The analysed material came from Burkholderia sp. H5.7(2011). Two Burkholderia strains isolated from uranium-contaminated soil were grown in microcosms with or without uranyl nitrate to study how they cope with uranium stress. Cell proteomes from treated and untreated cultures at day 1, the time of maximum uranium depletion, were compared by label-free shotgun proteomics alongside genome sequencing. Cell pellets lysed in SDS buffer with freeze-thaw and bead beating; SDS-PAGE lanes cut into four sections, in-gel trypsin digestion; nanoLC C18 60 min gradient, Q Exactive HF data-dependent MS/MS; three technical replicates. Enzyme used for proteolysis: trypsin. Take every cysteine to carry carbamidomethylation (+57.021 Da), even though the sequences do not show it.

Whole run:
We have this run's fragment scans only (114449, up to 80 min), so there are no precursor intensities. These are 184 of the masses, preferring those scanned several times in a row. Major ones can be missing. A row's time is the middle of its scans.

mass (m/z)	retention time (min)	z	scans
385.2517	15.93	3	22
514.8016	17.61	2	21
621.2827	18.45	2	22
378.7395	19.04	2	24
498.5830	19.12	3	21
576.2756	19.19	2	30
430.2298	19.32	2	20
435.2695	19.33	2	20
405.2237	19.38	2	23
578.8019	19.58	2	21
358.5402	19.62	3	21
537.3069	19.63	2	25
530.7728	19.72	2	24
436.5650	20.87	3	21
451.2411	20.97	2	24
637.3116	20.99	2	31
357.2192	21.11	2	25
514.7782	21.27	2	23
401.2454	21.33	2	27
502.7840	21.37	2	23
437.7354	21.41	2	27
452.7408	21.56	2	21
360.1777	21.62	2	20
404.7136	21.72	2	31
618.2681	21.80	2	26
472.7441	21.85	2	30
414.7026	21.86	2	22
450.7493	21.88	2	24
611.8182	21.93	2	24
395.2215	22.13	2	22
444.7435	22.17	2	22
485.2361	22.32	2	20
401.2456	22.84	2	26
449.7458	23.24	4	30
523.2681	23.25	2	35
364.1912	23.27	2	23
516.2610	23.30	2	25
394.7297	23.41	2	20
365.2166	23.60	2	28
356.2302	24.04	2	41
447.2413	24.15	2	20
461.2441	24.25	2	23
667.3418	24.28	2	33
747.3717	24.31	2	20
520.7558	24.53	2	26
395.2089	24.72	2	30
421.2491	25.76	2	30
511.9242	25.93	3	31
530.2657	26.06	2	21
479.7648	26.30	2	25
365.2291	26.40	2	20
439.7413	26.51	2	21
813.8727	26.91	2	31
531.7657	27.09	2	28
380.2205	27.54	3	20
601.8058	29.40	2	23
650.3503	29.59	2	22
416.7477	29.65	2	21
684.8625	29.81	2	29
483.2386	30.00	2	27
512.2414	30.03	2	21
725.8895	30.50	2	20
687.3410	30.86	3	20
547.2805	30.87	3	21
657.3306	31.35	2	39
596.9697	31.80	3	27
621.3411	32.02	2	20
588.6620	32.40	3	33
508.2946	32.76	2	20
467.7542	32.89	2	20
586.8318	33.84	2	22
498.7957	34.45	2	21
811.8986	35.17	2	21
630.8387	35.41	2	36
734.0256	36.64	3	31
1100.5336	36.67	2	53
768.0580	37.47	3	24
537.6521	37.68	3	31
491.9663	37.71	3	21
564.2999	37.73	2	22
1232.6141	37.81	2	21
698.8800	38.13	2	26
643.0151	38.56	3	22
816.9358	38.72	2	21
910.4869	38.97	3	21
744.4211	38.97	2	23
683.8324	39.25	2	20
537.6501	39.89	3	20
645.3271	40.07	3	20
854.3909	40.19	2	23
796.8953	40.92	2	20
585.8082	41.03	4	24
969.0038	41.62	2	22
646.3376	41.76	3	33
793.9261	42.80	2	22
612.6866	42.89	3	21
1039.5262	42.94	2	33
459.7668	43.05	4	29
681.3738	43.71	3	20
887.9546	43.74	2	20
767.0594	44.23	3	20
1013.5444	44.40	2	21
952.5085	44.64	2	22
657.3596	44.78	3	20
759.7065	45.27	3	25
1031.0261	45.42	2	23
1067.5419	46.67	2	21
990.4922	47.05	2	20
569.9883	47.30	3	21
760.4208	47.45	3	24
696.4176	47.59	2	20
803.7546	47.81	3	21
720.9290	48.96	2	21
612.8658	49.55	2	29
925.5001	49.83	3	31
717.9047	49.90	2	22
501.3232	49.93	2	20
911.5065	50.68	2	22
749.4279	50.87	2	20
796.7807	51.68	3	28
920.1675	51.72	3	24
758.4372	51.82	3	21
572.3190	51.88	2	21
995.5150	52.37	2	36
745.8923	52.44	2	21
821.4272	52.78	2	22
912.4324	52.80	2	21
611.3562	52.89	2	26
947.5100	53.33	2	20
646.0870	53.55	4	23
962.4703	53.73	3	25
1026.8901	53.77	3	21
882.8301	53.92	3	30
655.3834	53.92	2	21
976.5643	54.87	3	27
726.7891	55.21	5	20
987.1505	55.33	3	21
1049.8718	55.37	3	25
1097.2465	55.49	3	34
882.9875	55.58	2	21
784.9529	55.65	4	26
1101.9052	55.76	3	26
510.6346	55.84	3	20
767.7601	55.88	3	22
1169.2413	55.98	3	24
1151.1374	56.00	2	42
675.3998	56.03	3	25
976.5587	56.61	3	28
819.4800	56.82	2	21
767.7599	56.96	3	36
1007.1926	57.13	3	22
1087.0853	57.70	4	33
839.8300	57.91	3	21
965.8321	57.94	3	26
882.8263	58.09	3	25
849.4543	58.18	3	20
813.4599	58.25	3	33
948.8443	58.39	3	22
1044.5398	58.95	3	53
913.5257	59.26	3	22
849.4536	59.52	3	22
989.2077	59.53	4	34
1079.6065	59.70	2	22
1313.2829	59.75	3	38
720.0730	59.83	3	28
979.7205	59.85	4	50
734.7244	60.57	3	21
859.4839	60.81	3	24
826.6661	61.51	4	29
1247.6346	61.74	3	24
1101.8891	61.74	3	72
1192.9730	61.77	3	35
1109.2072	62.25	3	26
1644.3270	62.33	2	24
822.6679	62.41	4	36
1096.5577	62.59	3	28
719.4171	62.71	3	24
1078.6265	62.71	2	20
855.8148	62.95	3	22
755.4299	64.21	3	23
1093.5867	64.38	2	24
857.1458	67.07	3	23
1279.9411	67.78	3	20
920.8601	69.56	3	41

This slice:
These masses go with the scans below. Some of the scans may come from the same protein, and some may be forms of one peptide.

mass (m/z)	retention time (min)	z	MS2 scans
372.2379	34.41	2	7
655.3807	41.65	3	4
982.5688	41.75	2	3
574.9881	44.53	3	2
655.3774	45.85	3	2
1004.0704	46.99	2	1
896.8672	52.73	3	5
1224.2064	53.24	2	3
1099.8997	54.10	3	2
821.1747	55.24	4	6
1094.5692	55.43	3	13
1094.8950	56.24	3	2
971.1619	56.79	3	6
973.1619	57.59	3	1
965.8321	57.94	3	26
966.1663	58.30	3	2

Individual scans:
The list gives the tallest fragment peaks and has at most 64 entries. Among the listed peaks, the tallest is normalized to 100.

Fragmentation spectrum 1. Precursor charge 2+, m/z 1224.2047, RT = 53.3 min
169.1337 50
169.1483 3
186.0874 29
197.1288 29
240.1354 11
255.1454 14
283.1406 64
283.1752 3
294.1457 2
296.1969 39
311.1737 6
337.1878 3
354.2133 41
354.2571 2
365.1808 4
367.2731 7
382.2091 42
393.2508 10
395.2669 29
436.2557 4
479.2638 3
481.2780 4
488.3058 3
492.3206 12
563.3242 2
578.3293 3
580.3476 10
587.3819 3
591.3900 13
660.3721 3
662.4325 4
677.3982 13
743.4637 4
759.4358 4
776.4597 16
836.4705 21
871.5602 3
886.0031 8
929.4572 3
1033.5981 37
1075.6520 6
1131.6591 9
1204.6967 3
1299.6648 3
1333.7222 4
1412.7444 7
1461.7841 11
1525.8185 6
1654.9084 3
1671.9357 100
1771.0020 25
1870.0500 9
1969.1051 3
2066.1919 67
First choice: ANPVPVVVPIGAEEGFKGVVDLIK
Probability: 0.99
Fragment matches: int(PV-CO) = 169.1337; b2 = 186.0874; int(PV) = 197.1288; a3 = 255.1454; b3 = 283.1406; int(VPV) = 296.1969; int(NPV) = 311.1737; a4 = 354.2133; b4-NH3 = 365.1808; b4 = 382.2091; int(PVPV) = 393.2508; int(VPVV) = 395.2669; b5 = 479.2638; y4 = 488.3058; int(PVPVV) = 492.3206; b6 = 578.3293; y5 = 587.3819; int(PVPVVV) = 591.3900; b7-NH3 = 660.3721; b7 = 677.3982; y7 = 743.4637; b8-NH3 = 759.4358; b8 = 776.4597; y16^2+ = 836.4705; y8 = 871.5602; y17^2+ = 886.0031; y20^2+ = 1033.5981; y10 = 1075.6520; y22^2+ = 1131.6591; y11 = 1204.6967; b15-NH3 = 1412.7444; y14 = 1461.7841; y16-NH3 = 1654.9084; y16 = 1671.9357; y17 = 1771.0020; y18 = 1870.0500; y20 = 2066.1919

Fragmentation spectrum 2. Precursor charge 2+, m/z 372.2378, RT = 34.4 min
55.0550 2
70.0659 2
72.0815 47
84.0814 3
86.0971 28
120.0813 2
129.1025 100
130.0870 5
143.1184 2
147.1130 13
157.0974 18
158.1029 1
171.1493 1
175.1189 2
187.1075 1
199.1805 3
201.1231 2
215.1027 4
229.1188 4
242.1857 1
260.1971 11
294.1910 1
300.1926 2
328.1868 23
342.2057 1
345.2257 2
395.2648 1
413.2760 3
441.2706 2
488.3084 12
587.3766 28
First choice: GVVDLIK
Probability: 0.40
Other possibilities: GVVDLLK (0.40); another sequence or form (0.20)
Fragment matches for the first candidate: imm V = 72.0815; imm K-NH3 = 84.0814; imm L/I = 86.0971; a2 = 129.1025; y1-NH3 = 130.0870; y1 = 147.1130; b2 = 157.0974; b2 isotope = 158.1029; int(VD-CO) = 187.1075; int(DL-CO) = 201.1231; int(VD) = 215.1027; int(DL) = 229.1188; y2-H2O = 242.1857; y2 = 260.1971; y5^2+ = 294.1910; int(VDL) = 328.1868; int(VDLI) = 441.2706; y4 = 488.3084; y5 = 587.3766

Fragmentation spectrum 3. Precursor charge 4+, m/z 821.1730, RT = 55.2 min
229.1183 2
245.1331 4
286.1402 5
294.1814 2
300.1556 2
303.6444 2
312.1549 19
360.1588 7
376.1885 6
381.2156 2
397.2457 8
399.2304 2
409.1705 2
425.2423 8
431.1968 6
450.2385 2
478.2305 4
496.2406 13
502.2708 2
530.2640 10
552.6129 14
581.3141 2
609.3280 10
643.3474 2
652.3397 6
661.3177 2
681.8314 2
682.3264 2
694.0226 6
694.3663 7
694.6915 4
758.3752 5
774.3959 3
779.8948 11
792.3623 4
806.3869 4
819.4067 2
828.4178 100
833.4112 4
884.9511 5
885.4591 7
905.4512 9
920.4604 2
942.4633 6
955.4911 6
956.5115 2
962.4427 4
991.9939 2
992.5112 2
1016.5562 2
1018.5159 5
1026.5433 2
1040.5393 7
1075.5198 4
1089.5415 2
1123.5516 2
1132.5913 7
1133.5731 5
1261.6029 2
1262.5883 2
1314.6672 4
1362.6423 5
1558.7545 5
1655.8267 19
First choice: MLDAVIDFLPSPVDIPPVTGELENGEKTER
Probability: 0.99
Fragment matches: int(LD) = 229.1183; b2 = 245.1331; int(DAV) = 286.1402; int(PPV) = 294.1814; int(LDA) = 300.1556; int(PVD) = 312.1549; b3 = 360.1588; int(IDF) = 376.1885; int(PSPV) = 381.2156; int(PVDI) = 425.2423; b4 = 431.1968; int(PSPVD) = 496.2406; a5 = 502.2708; b5 = 530.2640; y15^3+ = 552.6129; int(PSPVDI) = 609.3280; b6 = 643.3474; y12^2+ = 681.8314; y19^3+ = 694.0226; b7 = 758.3752; y14^2+ = 779.8948; y15-H2O^2+ = 819.4067; y15^2+ = 828.4178; y7 = 833.4112; y16^2+ = 884.9511; y16^2+ isotope = 885.4591; b8 = 905.4512; y17^2+ = 942.4633; y8 = 962.4427; y18^2+ = 991.9939; b9 = 1018.5159; y19^2+ = 1040.5393; y9 = 1075.5198; y21-H2O^2+ = 1123.5516; y21^2+ = 1132.5913; y11 = 1261.6029; y12 = 1362.6423; y14 = 1558.7545; y15 = 1655.8267

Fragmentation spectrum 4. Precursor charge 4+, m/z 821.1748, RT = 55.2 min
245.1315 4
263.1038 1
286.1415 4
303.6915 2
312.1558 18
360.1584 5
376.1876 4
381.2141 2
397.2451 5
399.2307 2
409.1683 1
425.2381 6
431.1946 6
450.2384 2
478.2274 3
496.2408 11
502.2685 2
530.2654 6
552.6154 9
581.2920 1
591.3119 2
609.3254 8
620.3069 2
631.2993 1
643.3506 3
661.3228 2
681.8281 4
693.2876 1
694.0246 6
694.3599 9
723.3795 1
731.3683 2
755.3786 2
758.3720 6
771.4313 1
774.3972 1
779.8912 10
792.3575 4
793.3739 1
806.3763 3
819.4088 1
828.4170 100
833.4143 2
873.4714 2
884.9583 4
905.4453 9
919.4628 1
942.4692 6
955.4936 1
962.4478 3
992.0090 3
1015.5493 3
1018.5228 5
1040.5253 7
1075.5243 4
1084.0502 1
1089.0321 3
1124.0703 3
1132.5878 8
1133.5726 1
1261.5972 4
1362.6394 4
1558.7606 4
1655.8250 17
The same precursor as scan 3 and at about the same time. Recurring here: scan 3's y15^2+, y15^3+, y16^2+, y17^2+, y18^2+, y19^2+, y19^3+ and y21^2+.
First choice: MLDAVIDFLPSPVDIPPVTGELENGEKTER
Probability: 0.99
Fragment matches: b2 = 245.1315; int(DF) = 263.1038; int(DAV) = 286.1415; int(PVD) = 312.1558; b3 = 360.1584; int(IDF) = 376.1876; int(PSPV) = 381.2141; int(PVDI) = 425.2381; b4 = 431.1946; int(PSPVD) = 496.2408; a5 = 502.2685; b5 = 530.2654; y15^3+ = 552.6154; int(PPVTGE) = 581.2920; int(PSPVDI) = 609.3254; y11^2+ = 631.2993; b6 = 643.3506; y12^2+ = 681.8281; y19^3+ = 694.0246; y19^3+ isotope = 694.3599; y13^2+ = 731.3683; y21^3+ = 755.3786; b7 = 758.3720; y14^2+ = 779.8912; y15-H2O^2+ = 819.4088; y15^2+ = 828.4170; y7 = 833.4143; y16^2+ = 884.9583; b8 = 905.4453; y17^2+ = 942.4692; y8 = 962.4478; y18^2+ = 992.0090; b9 = 1018.5228; y19^2+ = 1040.5253; y9 = 1075.5243; y20^2+ = 1084.0502; y21-NH3^2+ = 1124.0703; y21^2+ = 1132.5878; y11 = 1261.5972; y12 = 1362.6394; y14 = 1558.7606; y15 = 1655.8250

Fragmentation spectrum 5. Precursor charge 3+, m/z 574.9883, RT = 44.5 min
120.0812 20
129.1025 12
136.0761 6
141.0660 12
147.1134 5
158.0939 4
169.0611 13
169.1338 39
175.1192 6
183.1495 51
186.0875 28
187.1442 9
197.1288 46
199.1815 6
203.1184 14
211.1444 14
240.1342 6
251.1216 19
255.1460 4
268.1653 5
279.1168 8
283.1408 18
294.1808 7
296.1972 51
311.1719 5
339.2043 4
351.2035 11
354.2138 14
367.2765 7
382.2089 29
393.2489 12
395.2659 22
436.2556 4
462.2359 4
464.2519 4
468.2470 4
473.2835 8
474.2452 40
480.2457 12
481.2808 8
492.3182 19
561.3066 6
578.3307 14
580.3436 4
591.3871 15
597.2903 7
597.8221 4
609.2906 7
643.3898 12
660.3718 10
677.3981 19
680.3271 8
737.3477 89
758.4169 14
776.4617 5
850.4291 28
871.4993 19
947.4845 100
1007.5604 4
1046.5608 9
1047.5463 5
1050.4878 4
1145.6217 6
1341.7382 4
Relative to scan 1, this peptide measures about 724.45 Da lighter. Shared peaks include that scan's b2, b3, b4, b6, b7 and b8. Moved by the same mass: that scan's y8 to 147.1134 (y1 here), y10 to 351.2035 (y3 here), y11 to 480.2457 (y4 here), y14 to 737.3477 (y7 here), y16 to 947.4845 (y9 here).
First choice: ANPVPVVVPIGAEEGFK
Probability: 0.99
Fragment matches: imm F = 120.0812; y1-H2O = 129.1025; y1 = 147.1134; a2 = 158.0939; b2-NH3 = 169.0611; int(PV-CO) = 169.1338; int(PI-CO) = 183.1495; b2 = 186.0875; int(PV) = 197.1288; int(PI) = 211.1444; a3 = 255.1460; int(PIG) = 268.1653; b3 = 283.1408; y2 = 294.1808; int(VPV) = 296.1972; int(NPV) = 311.1719; int(PIGA) = 339.2043; y3 = 351.2035; a4 = 354.2138; b4 = 382.2089; int(PVPV) = 393.2489; int(VPVV) = 395.2659; b5-NH3 = 462.2359; int(PIGAE) = 468.2470; y9^2+ = 474.2452; y4 = 480.2457; int(PVPVV) = 492.3182; b6-NH3 = 561.3066; b6 = 578.3307; int(PVPVVV) = 591.3871; int(PIGAEE) = 597.2903; y5 = 609.2906; b7-NH3 = 660.3718; b7 = 677.3981; y6 = 680.3271; y7 = 737.3477; b8 = 776.4617; y8 = 850.4291; y9 = 947.4845; y10 = 1046.5608; y11 = 1145.6217; y13 = 1341.7382

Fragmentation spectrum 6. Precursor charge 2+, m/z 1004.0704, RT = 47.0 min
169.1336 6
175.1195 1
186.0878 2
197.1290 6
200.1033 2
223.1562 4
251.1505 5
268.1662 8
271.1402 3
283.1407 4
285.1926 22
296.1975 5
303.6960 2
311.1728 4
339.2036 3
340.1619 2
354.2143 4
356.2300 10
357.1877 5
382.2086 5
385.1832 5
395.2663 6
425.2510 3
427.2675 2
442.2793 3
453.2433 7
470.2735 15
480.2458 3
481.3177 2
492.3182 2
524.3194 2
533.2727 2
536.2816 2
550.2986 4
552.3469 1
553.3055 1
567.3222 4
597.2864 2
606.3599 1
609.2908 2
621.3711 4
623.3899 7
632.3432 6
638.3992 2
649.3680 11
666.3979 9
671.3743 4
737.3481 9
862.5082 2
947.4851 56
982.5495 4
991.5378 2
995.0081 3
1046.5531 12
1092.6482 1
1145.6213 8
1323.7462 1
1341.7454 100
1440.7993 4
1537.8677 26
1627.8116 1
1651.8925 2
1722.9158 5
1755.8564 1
Relative to scan 5, the neutral mass is about 284.18 Da heavier. Shared peaks include that scan's y4, y5, y7, y9, y10, y11 and y13. Moved by the same mass: scan 5's b2 to 470.2735 (b4 here), b3 to 567.3222 (b5 here), b4 to 666.3979 (b6 here), b6 to 862.5082 (b8 here).
First choice: LK[+43.0058]ANPVPVVVPIGAEEGFK
Probability: 0.85
Other possibilities: another sequence or form (0.15)
Fragment matches: int(PV-CO) = 169.1336; int(AN) = 186.0878; int(PV) = 197.1290; b2-NH3 = 268.1662; int(ANP) = 283.1407; b2 = 285.1926; int(VPV) = 296.1975; int(NPV) = 311.1728; b3-NH3 = 339.2036; b3 = 356.2300; int(K[+43.0058]AN) = 357.1877; int(ANPV) = 382.2086; int(VPVV) = 395.2663; a4 = 442.2793; b4-NH3 = 453.2433; b4 = 470.2735; y4 = 480.2458; int(PVPVV) = 492.3182; b5-NH3 = 550.2986; b5 = 567.3222; int(PIGAEE) = 597.2864; y5 = 609.2908; a6 = 638.3992; b6-NH3 = 649.3680; b6 = 666.3979; y13^2+ = 671.3743; y7 = 737.3481; b8 = 862.5082; y9 = 947.4851; y10 = 1046.5531; y11 = 1145.6213; y13-H2O = 1323.7462; y13 = 1341.7454; y14 = 1440.7993; y15 = 1537.8677; y16 = 1651.8925

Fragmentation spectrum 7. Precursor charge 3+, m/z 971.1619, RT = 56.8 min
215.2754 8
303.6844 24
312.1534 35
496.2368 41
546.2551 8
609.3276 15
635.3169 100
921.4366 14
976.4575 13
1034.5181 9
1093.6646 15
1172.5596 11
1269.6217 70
First choice: M[+15.9949]LDAVIDFLPSPVDIPPVTGELENGEK
Probability: 0.60
Other possibilities: another sequence or form (0.40)
Fragment matches: b3-CH4SO = 312.1534; int(PSPVD) = 496.2368; b5 = 546.2551; y12^2+ = 635.3169; b8 = 921.4366; y9 = 976.4575; b9 = 1034.5181; y11 = 1172.5596; y12 = 1269.6217

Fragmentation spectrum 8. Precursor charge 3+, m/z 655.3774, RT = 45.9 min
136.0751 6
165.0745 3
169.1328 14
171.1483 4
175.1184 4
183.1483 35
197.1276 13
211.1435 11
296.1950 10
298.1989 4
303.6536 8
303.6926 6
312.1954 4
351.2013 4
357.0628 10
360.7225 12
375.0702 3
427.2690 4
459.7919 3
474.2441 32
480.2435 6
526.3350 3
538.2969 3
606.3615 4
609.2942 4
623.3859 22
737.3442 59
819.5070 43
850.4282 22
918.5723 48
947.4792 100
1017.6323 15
Relative to scan 6, the neutral mass is about 43.02 Da lighter. Shared peaks include that scan's y4, y7 and y9. Shifted by that mass: scan 6's b4 to 427.2690, b6 to 623.3859, b8 to 819.5070.
First choice: LKANPVPVVVPIGAEEGFK
Probability: 0.99
Fragment matches: int(PV-CO) = 169.1328; int(PI-CO) = 183.1483; int(PV) = 197.1276; int(PI) = 211.1435; b3-NH3 = 296.1950; b6^2+ = 312.1954; y3 = 351.2013; b7^2+ = 360.7225; b4 = 427.2690; b9^2+ = 459.7919; y9^2+ = 474.2441; y4 = 480.2435; b6-NH3 = 606.3615; b6 = 623.3859; y7 = 737.3442; b8 = 819.5070; y8 = 850.4282; b9 = 918.5723; y9 = 947.4792

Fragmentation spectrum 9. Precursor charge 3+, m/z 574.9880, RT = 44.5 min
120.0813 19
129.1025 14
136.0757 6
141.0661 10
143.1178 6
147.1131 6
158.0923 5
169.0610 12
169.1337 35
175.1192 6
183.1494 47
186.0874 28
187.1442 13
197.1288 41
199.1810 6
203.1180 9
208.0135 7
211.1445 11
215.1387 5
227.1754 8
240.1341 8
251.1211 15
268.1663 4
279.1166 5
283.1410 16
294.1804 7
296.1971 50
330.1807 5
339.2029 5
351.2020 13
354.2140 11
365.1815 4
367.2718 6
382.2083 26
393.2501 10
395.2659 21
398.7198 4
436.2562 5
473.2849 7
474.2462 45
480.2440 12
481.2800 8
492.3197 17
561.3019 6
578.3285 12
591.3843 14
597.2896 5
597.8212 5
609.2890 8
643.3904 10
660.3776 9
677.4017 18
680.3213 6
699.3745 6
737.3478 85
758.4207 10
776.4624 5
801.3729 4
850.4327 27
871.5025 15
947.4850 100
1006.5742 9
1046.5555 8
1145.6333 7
The same precursor as scan 5 and at about the same time. Shared peaks include that scan's y5, y6, y7, y8, y9, y9^2+, y10 and y11.
First choice: ANPVPVVVPIGAEEGFK
Probability: 0.99
Fragment matches: imm F = 120.0813; y1-H2O = 129.1025; y1 = 147.1131; a2 = 158.0923; b2-NH3 = 169.0610; int(PV-CO) = 169.1337; int(PI-CO) = 183.1494; b2 = 186.0874; int(PV) = 197.1288; int(PI) = 211.1445; int(PIG) = 268.1663; b3 = 283.1410; y2 = 294.1804; int(VPV) = 296.1971; int(PIGA) = 339.2029; y3 = 351.2020; a4 = 354.2140; b4-NH3 = 365.1815; b4 = 382.2083; int(PVPV) = 393.2501; int(VPVV) = 395.2659; y9^2+ = 474.2462; y4 = 480.2440; int(PVPVV) = 492.3197; b6-NH3 = 561.3019; b6 = 578.3285; int(PVPVVV) = 591.3843; int(PIGAEE) = 597.2896; y5 = 609.2890; b7-NH3 = 660.3776; b7 = 677.4017; y6 = 680.3213; y7 = 737.3478; b8 = 776.4624; y8 = 850.4327; y9 = 947.4850; y10 = 1046.5555; y11 = 1145.6333

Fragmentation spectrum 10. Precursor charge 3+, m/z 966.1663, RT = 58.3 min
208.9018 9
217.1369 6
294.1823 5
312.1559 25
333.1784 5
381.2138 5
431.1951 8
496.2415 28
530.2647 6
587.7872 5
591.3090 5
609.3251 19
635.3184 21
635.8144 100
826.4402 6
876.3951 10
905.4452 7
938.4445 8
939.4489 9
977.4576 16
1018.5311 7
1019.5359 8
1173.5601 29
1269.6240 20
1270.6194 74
Relative to scan 3, the neutral mass is about 385.19 Da lighter. The peaks in common include that scan's b4, b5, b8 and b9. Moved by the same mass, divided by the ion's charge: that scan's y14 to 1173.5601 (y11 here), y15 to 1270.6194 (y12 here), y15^2+ to 635.8144 (y12^2+ here).
First choice: MLDAVIDFLPSPVDIPPVTGELEN[+0.9840]GEK
Probability: 0.85
Other possibilities: another sequence or form (0.15)
Fragment matches: a2 = 217.1369; int(PPV) = 294.1823; int(PVD) = 312.1559; y3 = 333.1784; int(PSPV) = 381.2138; b4 = 431.1951; int(PSPVD) = 496.2415; b5 = 530.2647; int(PSPVDI) = 609.3251; y12^2+ = 635.8144; y8 = 876.3951; b8 = 905.4452; b9 = 1018.5311; b9 isotope = 1019.5359; y11 = 1173.5601; y12 = 1270.6194

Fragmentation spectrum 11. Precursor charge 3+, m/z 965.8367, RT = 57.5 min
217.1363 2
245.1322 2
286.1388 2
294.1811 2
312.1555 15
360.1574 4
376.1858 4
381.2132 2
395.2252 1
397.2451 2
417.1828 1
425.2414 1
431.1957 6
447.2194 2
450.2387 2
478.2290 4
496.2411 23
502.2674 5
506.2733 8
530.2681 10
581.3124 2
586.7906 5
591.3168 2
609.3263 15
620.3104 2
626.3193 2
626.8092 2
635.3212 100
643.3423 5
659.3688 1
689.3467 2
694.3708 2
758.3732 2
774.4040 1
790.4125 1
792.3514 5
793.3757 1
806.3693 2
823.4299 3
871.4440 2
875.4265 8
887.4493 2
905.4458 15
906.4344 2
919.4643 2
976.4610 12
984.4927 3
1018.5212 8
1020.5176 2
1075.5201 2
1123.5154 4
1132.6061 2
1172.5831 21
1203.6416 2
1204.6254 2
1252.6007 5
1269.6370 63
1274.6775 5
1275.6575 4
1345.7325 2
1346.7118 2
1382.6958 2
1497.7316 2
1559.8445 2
Relative to scan 10, the neutral mass is about 0.99 Da lighter. The peaks in common include that scan's b4, b5, b8 and b9. Moved by the same mass, divided by the ion's charge: scan 10's y8 to 875.4265, y11 to 1172.5831, y12 to 1269.6370, y12^2+ to 635.3212.
First choice: MLDAVIDFLPSPVDIPPVTGELENGEK
Probability: 0.99
Fragment matches: a2 = 217.1363; b2 = 245.1322; int(DAV) = 286.1388; int(PPV) = 294.1811; int(PVD) = 312.1555; b3 = 360.1574; int(IDF) = 376.1858; int(PSPV) = 381.2132; int(PVDI) = 425.2414; b4 = 431.1957; y4 = 447.2194; int(PSPVD) = 496.2411; a5 = 502.2674; b5 = 530.2681; y11^2+ = 586.7906; int(PSPVDI) = 609.3263; y12-H2O^2+ = 626.3193; y12-NH3^2+ = 626.8092; y12^2+ = 635.3212; b6 = 643.3423; y6 = 689.3467; b7 = 758.3732; y8 = 875.4265; b8-H2O = 887.4493; b8 = 905.4458; y9 = 976.4610; b9 = 1018.5212; y10 = 1075.5201; y11 = 1172.5831; y12-NH3 = 1252.6007; y12 = 1269.6370; y13 = 1382.6958; y14 = 1497.7316

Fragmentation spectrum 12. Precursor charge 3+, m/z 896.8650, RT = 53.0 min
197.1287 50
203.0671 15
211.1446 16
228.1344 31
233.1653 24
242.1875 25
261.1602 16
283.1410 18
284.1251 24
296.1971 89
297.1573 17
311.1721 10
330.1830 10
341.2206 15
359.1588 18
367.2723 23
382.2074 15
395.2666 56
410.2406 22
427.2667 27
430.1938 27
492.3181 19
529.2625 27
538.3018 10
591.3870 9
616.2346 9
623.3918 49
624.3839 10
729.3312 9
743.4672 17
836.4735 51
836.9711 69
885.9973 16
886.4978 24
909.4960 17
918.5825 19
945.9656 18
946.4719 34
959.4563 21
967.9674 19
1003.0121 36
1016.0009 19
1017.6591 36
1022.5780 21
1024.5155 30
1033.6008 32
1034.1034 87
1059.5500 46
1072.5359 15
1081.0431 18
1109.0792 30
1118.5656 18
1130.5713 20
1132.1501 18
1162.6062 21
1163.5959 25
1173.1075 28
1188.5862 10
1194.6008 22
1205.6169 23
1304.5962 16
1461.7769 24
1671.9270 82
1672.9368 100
Against scan 1, this peptide measures about 241.18 Da heavier. Recurring here: scan 1's y7, y14, y16, y16^2+, y17^2+ and y20^2+. Shifted by that mass: that scan's b2 to 427.2667 (b4 here), b4 to 623.3918 (b6 here), b7 to 918.5825 (b9 here), b8 to 1017.6591 (b10 here).
First choice: LKANPVPVVVPIGAEEGFKGVVDLIK
Probability: 0.90
Fragment matches: b2 = 242.1875; int(ANP) = 283.1410; b3-NH3 = 296.1971; int(NPV) = 311.1721; int(ANPV) = 382.2074; int(VPVV) = 395.2666; b4-NH3 = 410.2406; b4 = 427.2667; int(PVPVV) = 492.3181; int(PVPVVV) = 591.3870; b6 = 623.3918; y7 = 743.4672; y16^2+ = 836.4735; y16^2+ isotope = 836.9711; y17^2+ = 885.9973; y17^2+ isotope = 886.4978; b18^2+ = 909.4960; b9 = 918.5825; b10 = 1017.6591; y20^2+ = 1033.6008; y14 = 1461.7769; y16 = 1671.9270; y16 isotope = 1672.9368

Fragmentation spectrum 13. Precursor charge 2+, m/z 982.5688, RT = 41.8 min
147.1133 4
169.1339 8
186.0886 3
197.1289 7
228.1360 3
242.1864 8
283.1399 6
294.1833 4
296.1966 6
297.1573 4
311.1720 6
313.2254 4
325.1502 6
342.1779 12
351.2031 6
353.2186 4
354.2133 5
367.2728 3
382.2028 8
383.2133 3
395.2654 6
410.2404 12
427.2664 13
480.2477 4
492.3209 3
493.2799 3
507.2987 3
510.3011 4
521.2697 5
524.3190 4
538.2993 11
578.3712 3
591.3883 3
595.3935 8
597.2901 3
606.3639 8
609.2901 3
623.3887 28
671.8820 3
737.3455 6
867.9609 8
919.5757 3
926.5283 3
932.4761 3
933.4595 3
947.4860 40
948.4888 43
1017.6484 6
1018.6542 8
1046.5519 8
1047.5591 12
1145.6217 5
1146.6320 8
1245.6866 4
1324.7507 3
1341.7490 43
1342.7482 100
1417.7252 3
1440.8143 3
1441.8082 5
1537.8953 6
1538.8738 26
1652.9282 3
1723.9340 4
The same neutral mass as scan 8, at another charge, but 4 min earlier. The peaks in common include scan 8's b4, b6, y3, y4, y7 and y9.
First choice: LKANPVPVVVPIGAEEGFK
Probability: 0.99
Fragment matches: y1 = 147.1133; b2 = 242.1864; int(ANP) = 283.1399; y2 = 294.1833; b3-NH3 = 296.1966; int(NPV) = 311.1720; b3 = 313.2254; y3 = 351.2031; int(VPVV) = 395.2654; b4-NH3 = 410.2404; b4 = 427.2664; y4 = 480.2477; int(PVPVV) = 492.3209; b5-NH3 = 507.2987; b5 = 524.3190; int(PVPVVV) = 591.3883; a6 = 595.3935; int(PIGAEE) = 597.2901; b6-NH3 = 606.3639; y5 = 609.2901; b6 = 623.3887; y7 = 737.3455; y9 = 947.4860; y9 isotope = 948.4888; b10 = 1017.6484; y10 = 1046.5519; y11 = 1145.6217; y13 = 1341.7490; y14 = 1440.8143; b17-H2O = 1652.9282

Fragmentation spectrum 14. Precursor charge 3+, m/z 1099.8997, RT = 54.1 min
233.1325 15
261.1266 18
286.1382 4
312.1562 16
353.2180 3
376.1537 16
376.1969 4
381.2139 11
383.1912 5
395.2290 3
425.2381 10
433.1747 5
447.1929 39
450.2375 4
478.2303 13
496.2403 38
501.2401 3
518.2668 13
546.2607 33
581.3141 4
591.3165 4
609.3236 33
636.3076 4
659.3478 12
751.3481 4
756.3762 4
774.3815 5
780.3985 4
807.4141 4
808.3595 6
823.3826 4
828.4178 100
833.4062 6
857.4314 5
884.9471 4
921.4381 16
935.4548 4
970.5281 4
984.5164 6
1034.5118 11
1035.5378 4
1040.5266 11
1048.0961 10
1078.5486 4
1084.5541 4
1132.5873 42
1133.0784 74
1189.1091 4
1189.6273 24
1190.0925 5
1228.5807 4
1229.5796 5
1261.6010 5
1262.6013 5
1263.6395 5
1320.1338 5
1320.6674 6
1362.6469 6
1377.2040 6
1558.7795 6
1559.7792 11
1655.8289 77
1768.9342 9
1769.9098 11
Relative to scan 4, this peptide measures about 16.01 Da heavier. The peaks in common include scan 4's y11, y12, y14, y15, y15^2+, y16^2+, y19^2+ and y21^2+. Shifted by that mass: scan 4's b4 to 447.1929, b5 to 546.2607, b6 to 659.3478, b7 to 774.3815, b8 to 921.4381.
First choice: M[+15.9949]LDAVIDFLPSPVDIPPVTGELENGEKTER
Probability: 0.99
Fragment matches: a2 = 233.1325; b2 = 261.1266; int(DAV) = 286.1382; b3-CH4SO = 312.1562; b3 = 376.1537; int(PSPV) = 381.2139; b4-CH4SO = 383.1912; int(LPSP) = 395.2290; int(PVDI) = 425.2381; b4 = 447.1929; int(PSPVD) = 496.2403; a5 = 518.2668; b5 = 546.2607; int(PSPVDI) = 609.3236; b6 = 659.3478; b7 = 774.3815; y15^2+ = 828.4178; y7 = 833.4062; y16^2+ = 884.9471; b8 = 921.4381; b9-CH4SO = 970.5281; b9 = 1034.5118; y19^2+ = 1040.5266; y21^2+ = 1132.5873; y22^2+ = 1189.1091; y11 = 1261.6010; y11 isotope = 1262.6013; y12 = 1362.6469; y14 = 1558.7795; y15 = 1655.8289; y16 = 1768.9342

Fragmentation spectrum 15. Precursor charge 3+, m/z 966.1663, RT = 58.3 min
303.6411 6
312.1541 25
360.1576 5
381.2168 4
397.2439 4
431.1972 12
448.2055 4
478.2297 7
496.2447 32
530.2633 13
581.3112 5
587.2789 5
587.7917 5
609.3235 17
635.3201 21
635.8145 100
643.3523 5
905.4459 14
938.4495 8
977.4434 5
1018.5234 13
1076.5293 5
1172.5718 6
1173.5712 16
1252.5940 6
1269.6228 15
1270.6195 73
The same precursor as scan 10 and at about the same time. Recurring here: scan 10's b4, b5, b8, b9, y11, y12 and y12^2+.
First choice: MLDAVIDFLPSPVDIPPVTGELEN[+0.9840]GEK
Probability: 0.85
Other possibilities: another sequence or form (0.15)
Fragment matches: int(PVD) = 312.1541; b3 = 360.1576; int(PSPV) = 381.2168; b4 = 431.1972; y4 = 448.2055; int(PSPVD) = 496.2447; b5 = 530.2633; y11^2+ = 587.2789; int(PSPVDI) = 609.3235; y12^2+ = 635.8145; b6 = 643.3523; b8 = 905.4459; y9 = 977.4434; b9 = 1018.5234; y10 = 1076.5293; y11 = 1173.5712; y12-H2O = 1252.5940; y12 = 1270.6195

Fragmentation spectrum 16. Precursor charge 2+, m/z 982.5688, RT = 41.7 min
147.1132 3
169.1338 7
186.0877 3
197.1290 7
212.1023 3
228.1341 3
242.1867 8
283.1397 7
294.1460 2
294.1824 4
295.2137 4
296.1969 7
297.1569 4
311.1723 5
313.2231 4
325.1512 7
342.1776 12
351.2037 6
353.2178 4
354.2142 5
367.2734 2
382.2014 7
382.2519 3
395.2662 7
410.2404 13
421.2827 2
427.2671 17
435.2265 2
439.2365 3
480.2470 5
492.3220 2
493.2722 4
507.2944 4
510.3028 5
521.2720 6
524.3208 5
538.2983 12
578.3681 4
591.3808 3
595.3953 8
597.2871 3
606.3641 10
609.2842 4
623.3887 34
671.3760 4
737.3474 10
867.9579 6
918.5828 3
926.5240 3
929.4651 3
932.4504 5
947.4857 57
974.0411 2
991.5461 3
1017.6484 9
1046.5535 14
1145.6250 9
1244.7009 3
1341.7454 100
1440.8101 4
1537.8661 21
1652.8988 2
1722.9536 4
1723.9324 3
Same precursor as scan 13 and at about the same time. Shared peaks include that scan's y4, y5, y7, y9, y10, y11, y13 and y14.
First choice: LKANPVPVVVPIGAEEGFK
Probability: 0.99
Fragment matches: y1 = 147.1132; int(PV-CO) = 169.1338; int(AN) = 186.0877; int(PV) = 197.1290; int(NP) = 212.1023; b2 = 242.1867; int(ANP) = 283.1397; y2 = 294.1824; b3-H2O = 295.2137; b3-NH3 = 296.1969; int(NPV) = 311.1723; b3 = 313.2231; y3 = 351.2037; int(VPVV) = 395.2662; b4-NH3 = 410.2404; b4 = 427.2671; y4 = 480.2470; int(PVPVV) = 492.3220; b5-NH3 = 507.2944; b5 = 524.3208; a6 = 595.3953; int(PIGAEE) = 597.2871; b6-NH3 = 606.3641; y5 = 609.2842; b6 = 623.3887; y13^2+ = 671.3760; y7 = 737.3474; b9 = 918.5828; y9 = 947.4857; b10 = 1017.6484; y10 = 1046.5535; y11 = 1145.6250; y12 = 1244.7009; y13 = 1341.7454; y14 = 1440.8101; y15 = 1537.8661; y17 = 1722.9536

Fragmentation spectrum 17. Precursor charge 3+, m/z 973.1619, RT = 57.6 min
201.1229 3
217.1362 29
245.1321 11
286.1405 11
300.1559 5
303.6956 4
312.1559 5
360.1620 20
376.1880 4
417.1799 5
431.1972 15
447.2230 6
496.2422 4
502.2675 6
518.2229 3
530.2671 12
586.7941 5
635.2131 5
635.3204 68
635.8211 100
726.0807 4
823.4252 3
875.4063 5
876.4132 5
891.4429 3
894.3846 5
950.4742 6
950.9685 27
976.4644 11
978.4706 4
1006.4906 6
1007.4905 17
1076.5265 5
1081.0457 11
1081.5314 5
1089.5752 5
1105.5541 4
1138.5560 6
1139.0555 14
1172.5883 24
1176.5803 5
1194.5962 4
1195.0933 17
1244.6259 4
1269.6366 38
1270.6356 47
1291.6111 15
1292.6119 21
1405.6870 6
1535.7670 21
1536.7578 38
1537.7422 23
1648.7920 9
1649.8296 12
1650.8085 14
First choice: MLDAVIDFLPSPVDIPPVTGELENGEK with a sodium ion in place of a proton (+21.982 Da); the site is not settled
Probability: 0.40
Other possibilities: another sequence or form (0.60)
Fragment matches: int(VT) = 201.1229; a2 = 217.1362; b2 = 245.1321; int(DAV) = 286.1405; int(LDA) = 300.1559; b3 = 360.1620; int(IDF) = 376.1880; b4 = 431.1972; y4 = 447.2230; int(PSPVD[+21.9819]) = 518.2229; b5 = 530.2671; y11^2+ = 586.7941; y12^2+ = 635.3204; y12^2+ isotope = 635.8211; y8 = 875.4063; y8 isotope = 876.4132; y18^2+ = 950.4742; y9 = 976.4644; y11 = 1172.5883; y22^2+ = 1194.5962; y12 = 1269.6366; y24-H2O^2+ = 1270.6356; b14 = 1535.7670

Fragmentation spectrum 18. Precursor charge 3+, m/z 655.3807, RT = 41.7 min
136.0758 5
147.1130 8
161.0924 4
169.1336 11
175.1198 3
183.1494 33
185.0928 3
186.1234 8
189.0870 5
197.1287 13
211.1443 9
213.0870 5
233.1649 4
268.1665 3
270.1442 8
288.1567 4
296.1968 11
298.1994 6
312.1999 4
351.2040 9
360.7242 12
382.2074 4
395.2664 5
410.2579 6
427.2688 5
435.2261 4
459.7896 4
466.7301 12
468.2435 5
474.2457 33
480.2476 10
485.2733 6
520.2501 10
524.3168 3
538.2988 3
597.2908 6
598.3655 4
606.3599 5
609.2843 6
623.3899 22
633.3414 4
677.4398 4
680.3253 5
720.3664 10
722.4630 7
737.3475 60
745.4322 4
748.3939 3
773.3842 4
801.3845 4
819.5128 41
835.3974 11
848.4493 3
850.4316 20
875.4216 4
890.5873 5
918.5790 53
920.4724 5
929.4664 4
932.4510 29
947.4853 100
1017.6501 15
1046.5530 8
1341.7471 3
Same neutral mass as scan 13, in a different charge state and at about the same time. The peaks in common include that scan's y1, y3, y4, y5, y7, y9, y10 and y13.
First choice: LKANPVPVVVPIGAEEGFK
Probability: 0.99
Fragment matches: y1 = 147.1130; int(PV-CO) = 169.1336; int(PI-CO) = 183.1494; int(PV) = 197.1287; int(PI) = 211.1443; int(PIG) = 268.1665; b3-NH3 = 296.1968; b6^2+ = 312.1999; y3 = 351.2040; b7^2+ = 360.7242; int(ANPV) = 382.2074; int(VPVV) = 395.2664; b8^2+ = 410.2579; b4 = 427.2688; b9^2+ = 459.7896; int(PIGAE) = 468.2435; y9^2+ = 474.2457; y4 = 480.2476; b5 = 524.3168; int(PIGAEE) = 597.2908; b6-NH3 = 606.3599; y5 = 609.2843; b6 = 623.3899; y6 = 680.3253; y7 = 737.3475; b8 = 819.5128; y8 = 850.4316; a9 = 890.5873; b9 = 918.5790; y9-H2O = 929.4664; y9 = 947.4853; b10 = 1017.6501; y10 = 1046.5530; y13 = 1341.7471

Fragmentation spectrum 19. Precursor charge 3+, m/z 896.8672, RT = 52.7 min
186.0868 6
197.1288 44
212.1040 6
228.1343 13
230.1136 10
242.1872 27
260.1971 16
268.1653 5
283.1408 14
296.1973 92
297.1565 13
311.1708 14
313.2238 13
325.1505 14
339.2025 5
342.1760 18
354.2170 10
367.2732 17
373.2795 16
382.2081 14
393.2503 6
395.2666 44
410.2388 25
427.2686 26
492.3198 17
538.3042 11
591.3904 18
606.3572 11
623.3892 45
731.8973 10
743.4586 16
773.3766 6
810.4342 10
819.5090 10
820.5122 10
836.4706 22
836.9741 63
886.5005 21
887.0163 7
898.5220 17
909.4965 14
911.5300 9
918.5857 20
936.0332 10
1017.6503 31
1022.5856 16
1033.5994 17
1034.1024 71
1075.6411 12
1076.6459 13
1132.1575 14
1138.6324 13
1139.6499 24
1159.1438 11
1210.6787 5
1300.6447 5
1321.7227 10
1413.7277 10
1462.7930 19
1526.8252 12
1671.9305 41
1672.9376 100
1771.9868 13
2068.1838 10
Same precursor as scan 12 and at about the same time. Shared peaks include scan 12's b6, b9, b10, b18^2+, y7, y16, y16^2+ and y20^2+.
First choice: LKANPVPVVVPIGAEEGFKGVVDLIK
Probability: 0.90
Fragment matches: b2 = 242.1872; y2 = 260.1971; int(PIG) = 268.1653; int(ANP) = 283.1408; b3-NH3 = 296.1973; int(NPV) = 311.1708; b3 = 313.2238; int(PIGA) = 339.2025; y3 = 373.2795; int(ANPV) = 382.2081; int(PVPV) = 393.2503; int(VPVV) = 395.2666; b4-NH3 = 410.2388; b4 = 427.2686; int(PVPVV) = 492.3198; int(PVPVVV) = 591.3904; b6-NH3 = 606.3572; b6 = 623.3892; y7 = 743.4586; b8 = 819.5090; b8 isotope = 820.5122; y16^2+ = 836.4706; b18^2+ = 909.4965; b9 = 918.5857; b10 = 1017.6503; y20^2+ = 1033.5994; y10 = 1075.6411; y10 isotope = 1076.6459; y16 = 1671.9305

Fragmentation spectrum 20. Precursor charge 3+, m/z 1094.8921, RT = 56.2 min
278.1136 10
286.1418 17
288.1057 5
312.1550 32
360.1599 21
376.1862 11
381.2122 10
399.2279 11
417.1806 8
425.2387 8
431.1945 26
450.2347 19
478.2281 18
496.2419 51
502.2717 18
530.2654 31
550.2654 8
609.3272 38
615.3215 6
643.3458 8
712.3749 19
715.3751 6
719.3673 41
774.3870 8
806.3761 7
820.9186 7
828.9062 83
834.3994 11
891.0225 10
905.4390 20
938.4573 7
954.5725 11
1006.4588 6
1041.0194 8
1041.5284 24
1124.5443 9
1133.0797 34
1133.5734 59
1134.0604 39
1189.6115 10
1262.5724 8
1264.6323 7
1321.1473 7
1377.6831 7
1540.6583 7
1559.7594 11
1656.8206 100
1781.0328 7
Compared with scan 4, this peptide measures about 0.98 Da heavier. Recurring here: scan 4's b3, b4, b5, b6 and b8. Shifted by that mass, divided by the ion's charge: scan 4's y7 to 834.3994, y11 to 1262.5724, y14 to 1559.7594, y15 to 1656.8206, y15^2+ to 828.9062.
First choice: MLDAVIDFLPSPVDIPPVTGELEN[+0.9840]GEKTER
Probability: 0.90
Fragment matches: int(DAV) = 286.1418; int(PVD) = 312.1550; b3 = 360.1599; int(IDF) = 376.1862; int(PSPV) = 381.2122; int(PVDI) = 425.2387; b4 = 431.1945; int(PSPVD) = 496.2419; a5 = 502.2717; b5 = 530.2654; int(PSPVDI) = 609.3272; b6 = 643.3458; y6 = 719.3673; y15^2+ = 828.9062; y7 = 834.3994; b8 = 905.4390; y19^2+ = 1041.0194; y21-NH3^2+ = 1124.5443; y21^2+ = 1133.0797; y21^2+ isotope = 1133.5734; y22^2+ = 1189.6115; y11 = 1262.5724; y14 = 1559.7594; y15 = 1656.8206

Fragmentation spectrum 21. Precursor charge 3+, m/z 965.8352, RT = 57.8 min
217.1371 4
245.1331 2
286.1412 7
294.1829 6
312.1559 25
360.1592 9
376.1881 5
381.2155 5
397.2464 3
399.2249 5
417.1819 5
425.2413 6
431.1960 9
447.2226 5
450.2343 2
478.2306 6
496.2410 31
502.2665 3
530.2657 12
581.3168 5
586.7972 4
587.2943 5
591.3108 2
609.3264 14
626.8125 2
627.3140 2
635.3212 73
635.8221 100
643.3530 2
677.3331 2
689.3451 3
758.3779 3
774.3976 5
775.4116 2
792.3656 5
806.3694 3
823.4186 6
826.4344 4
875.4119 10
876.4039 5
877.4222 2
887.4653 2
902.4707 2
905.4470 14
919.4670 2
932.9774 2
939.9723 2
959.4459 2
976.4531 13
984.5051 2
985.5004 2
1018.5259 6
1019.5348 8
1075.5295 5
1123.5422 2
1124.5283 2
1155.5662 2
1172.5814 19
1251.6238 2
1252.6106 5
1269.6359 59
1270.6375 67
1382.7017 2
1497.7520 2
Same precursor as scan 11 and at about the same time. Shared peaks include that scan's y9, y10, y11, y11^2+, y12, y12^2+, y13 and y14.
First choice: MLDAVIDFLPSPVDIPPVTGELENGEK
Probability: 0.99
Fragment matches: a2 = 217.1371; b2 = 245.1331; int(DAV) = 286.1412; int(PPV) = 294.1829; int(PVD) = 312.1559; b3 = 360.1592; int(IDF) = 376.1881; int(PSPV) = 381.2155; int(LDAV) = 399.2249; int(PVDI) = 425.2413; b4 = 431.1960; y4 = 447.2226; int(PSPVD) = 496.2410; b5 = 530.2657; y11^2+ = 586.7972; y11^2+ isotope = 587.2943; int(PSPVDI) = 609.3264; y12-NH3^2+ = 626.8125; y12-NH3^2+ isotope = 627.3140; y12^2+ = 635.3212; y12^2+ isotope = 635.8221; b6 = 643.3530; y6 = 689.3451; b7 = 758.3779; y8 = 875.4119; b8 = 905.4470; y9-NH3 = 959.4459; y9 = 976.4531; b9 = 1018.5259; y10 = 1075.5295; y11-NH3 = 1155.5662; y11 = 1172.5814; y12-H2O = 1251.6238; y12-NH3 = 1252.6106; y12 = 1269.6359; y12 isotope = 1270.6375; y13 = 1382.7017; y14 = 1497.7520

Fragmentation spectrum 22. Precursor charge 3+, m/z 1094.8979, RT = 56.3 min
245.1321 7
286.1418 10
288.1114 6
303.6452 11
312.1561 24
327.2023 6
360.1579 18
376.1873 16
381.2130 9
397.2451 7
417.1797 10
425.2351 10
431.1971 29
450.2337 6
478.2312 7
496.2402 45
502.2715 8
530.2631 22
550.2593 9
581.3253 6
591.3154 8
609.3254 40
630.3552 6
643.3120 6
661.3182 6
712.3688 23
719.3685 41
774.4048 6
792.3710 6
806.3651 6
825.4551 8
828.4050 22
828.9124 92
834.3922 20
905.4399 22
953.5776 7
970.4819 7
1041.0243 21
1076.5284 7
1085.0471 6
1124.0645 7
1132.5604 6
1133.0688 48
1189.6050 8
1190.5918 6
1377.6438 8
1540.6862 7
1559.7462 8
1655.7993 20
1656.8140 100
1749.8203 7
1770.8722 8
Same precursor as scan 20 and at about the same time. Shared peaks include that scan's y6, y7, y14, y15, y15^2+, y19^2+, y21^2+ and y22^2+.
First choice: MLDAVIDFLPSPVDIPPVTGELEN[+0.9840]GEKTER
Probability: 0.90
Fragment matches: b2 = 245.1321; int(DAV) = 286.1418; int(PVD) = 312.1561; b3 = 360.1579; int(IDF) = 376.1873; int(PSPV) = 381.2130; b4 = 431.1971; int(PSPVD) = 496.2402; a5 = 502.2715; b5 = 530.2631; int(PSPVDI) = 609.3254; y6 = 719.3685; y15^2+ = 828.9124; y7 = 834.3922; b8 = 905.4399; y19^2+ = 1041.0243; y9 = 1076.5284; y21-H2O^2+ = 1124.0645; y21^2+ = 1133.0688; y22^2+ = 1189.6050; y14 = 1559.7462; y15 = 1656.8140

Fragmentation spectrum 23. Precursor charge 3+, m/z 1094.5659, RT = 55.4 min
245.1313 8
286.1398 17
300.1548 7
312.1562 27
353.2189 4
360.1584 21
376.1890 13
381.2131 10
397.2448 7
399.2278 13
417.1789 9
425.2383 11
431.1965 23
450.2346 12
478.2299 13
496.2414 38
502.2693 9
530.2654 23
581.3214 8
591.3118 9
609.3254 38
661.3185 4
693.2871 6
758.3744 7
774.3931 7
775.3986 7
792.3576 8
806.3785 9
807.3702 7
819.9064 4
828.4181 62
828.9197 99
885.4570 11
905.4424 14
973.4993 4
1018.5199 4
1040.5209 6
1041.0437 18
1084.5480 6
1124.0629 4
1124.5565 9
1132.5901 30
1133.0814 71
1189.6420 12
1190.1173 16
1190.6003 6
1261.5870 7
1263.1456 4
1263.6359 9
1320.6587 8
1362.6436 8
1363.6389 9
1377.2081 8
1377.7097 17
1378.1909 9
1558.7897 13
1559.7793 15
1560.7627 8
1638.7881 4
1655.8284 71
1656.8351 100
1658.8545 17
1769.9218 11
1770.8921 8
Same neutral mass as scan 4, in a different charge state and at about the same time. Recurring here: that scan's b9, y11, y12, y14, y15, y15^2+, y19^2+ and y21^2+.
First choice: MLDAVIDFLPSPVDIPPVTGELENGEKTER
Probability: 0.90
Fragment matches: b2 = 245.1313; int(DAV) = 286.1398; int(LDA) = 300.1548; int(PVD) = 312.1562; b3 = 360.1584; int(IDF) = 376.1890; int(PSPV) = 381.2131; int(PVDI) = 425.2383; b4 = 431.1965; int(PSPVD) = 496.2414; a5 = 502.2693; b5 = 530.2654; int(PSPVDI) = 609.3254; b7 = 758.3744; y15-NH3^2+ = 819.9064; y15^2+ = 828.4181; y15^2+ isotope = 828.9197; b8 = 905.4424; b9 = 1018.5199; y19^2+ = 1040.5209; y21-NH3^2+ = 1124.0629; y21-NH3^2+ isotope = 1124.5565; y21^2+ = 1132.5901; y11 = 1261.5870; y12 = 1362.6436; y12 isotope = 1363.6389; y14 = 1558.7897; y15-NH3 = 1638.7881; y15 = 1655.8284; y15 isotope = 1656.8351

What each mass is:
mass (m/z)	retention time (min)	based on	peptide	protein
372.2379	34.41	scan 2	GVVDLIK (I or L uncertain)	fusA
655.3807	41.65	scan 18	LKANPVPVVVPIGAEEGFK	fusA
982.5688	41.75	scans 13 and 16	LKANPVPVVVPIGAEEGFK	fusA
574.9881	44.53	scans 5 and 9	ANPVPVVVPIGAEEGFK	fusA
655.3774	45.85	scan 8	LKANPVPVVVPIGAEEGFK	fusA
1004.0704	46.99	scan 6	LK[+43.0058]ANPVPVVVPIGAEEGFK	fusA
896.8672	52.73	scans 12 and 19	LKANPVPVVVPIGAEEGFKGVVDLIK	fusA
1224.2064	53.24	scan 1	ANPVPVVVPIGAEEGFKGVVDLIK	fusA
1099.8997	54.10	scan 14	M[+15.9949]LDAVIDFLPSPVDIPPVTGELENGEKTER	fusA
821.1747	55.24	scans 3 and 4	MLDAVIDFLPSPVDIPPVTGELENGEKTER	fusA
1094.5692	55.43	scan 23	MLDAVIDFLPSPVDIPPVTGELENGEKTER	fusA
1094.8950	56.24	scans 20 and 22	MLDAVIDFLPSPVDIPPVTGELEN[+0.9840]GEKTER	fusA
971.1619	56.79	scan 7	M[+15.9949]LDAVIDFLPSPVDIPPVTGELENGEK (uncertain)	fusA, if the peptide is right
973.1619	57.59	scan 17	MLDAVIDFLPSPVDIPPVTGELENGEK with a sodium ion in place of a proton (+21.982 Da) (unlocalised) (only a guess)	fusA, if the peptide is right
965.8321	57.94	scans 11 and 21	MLDAVIDFLPSPVDIPPVTGELENGEK	fusA
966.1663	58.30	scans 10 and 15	MLDAVIDFLPSPVDIPPVTGELEN[+0.9840]GEK	fusA

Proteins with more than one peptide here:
- Scans 1, 2, 3, 4, 5, 6, 8, 9, 10, 11, 12, 13, 14, 15, 16, 18, 19, 20, 21, 22 and 23: 7 peptides of Elongation factor G (fusA, A0A0J5VT33, Burkholderia cepacia). These scans cover residues 162-187 and 278-307 of its 700 residues. Scans 7 and 17 may belong here too.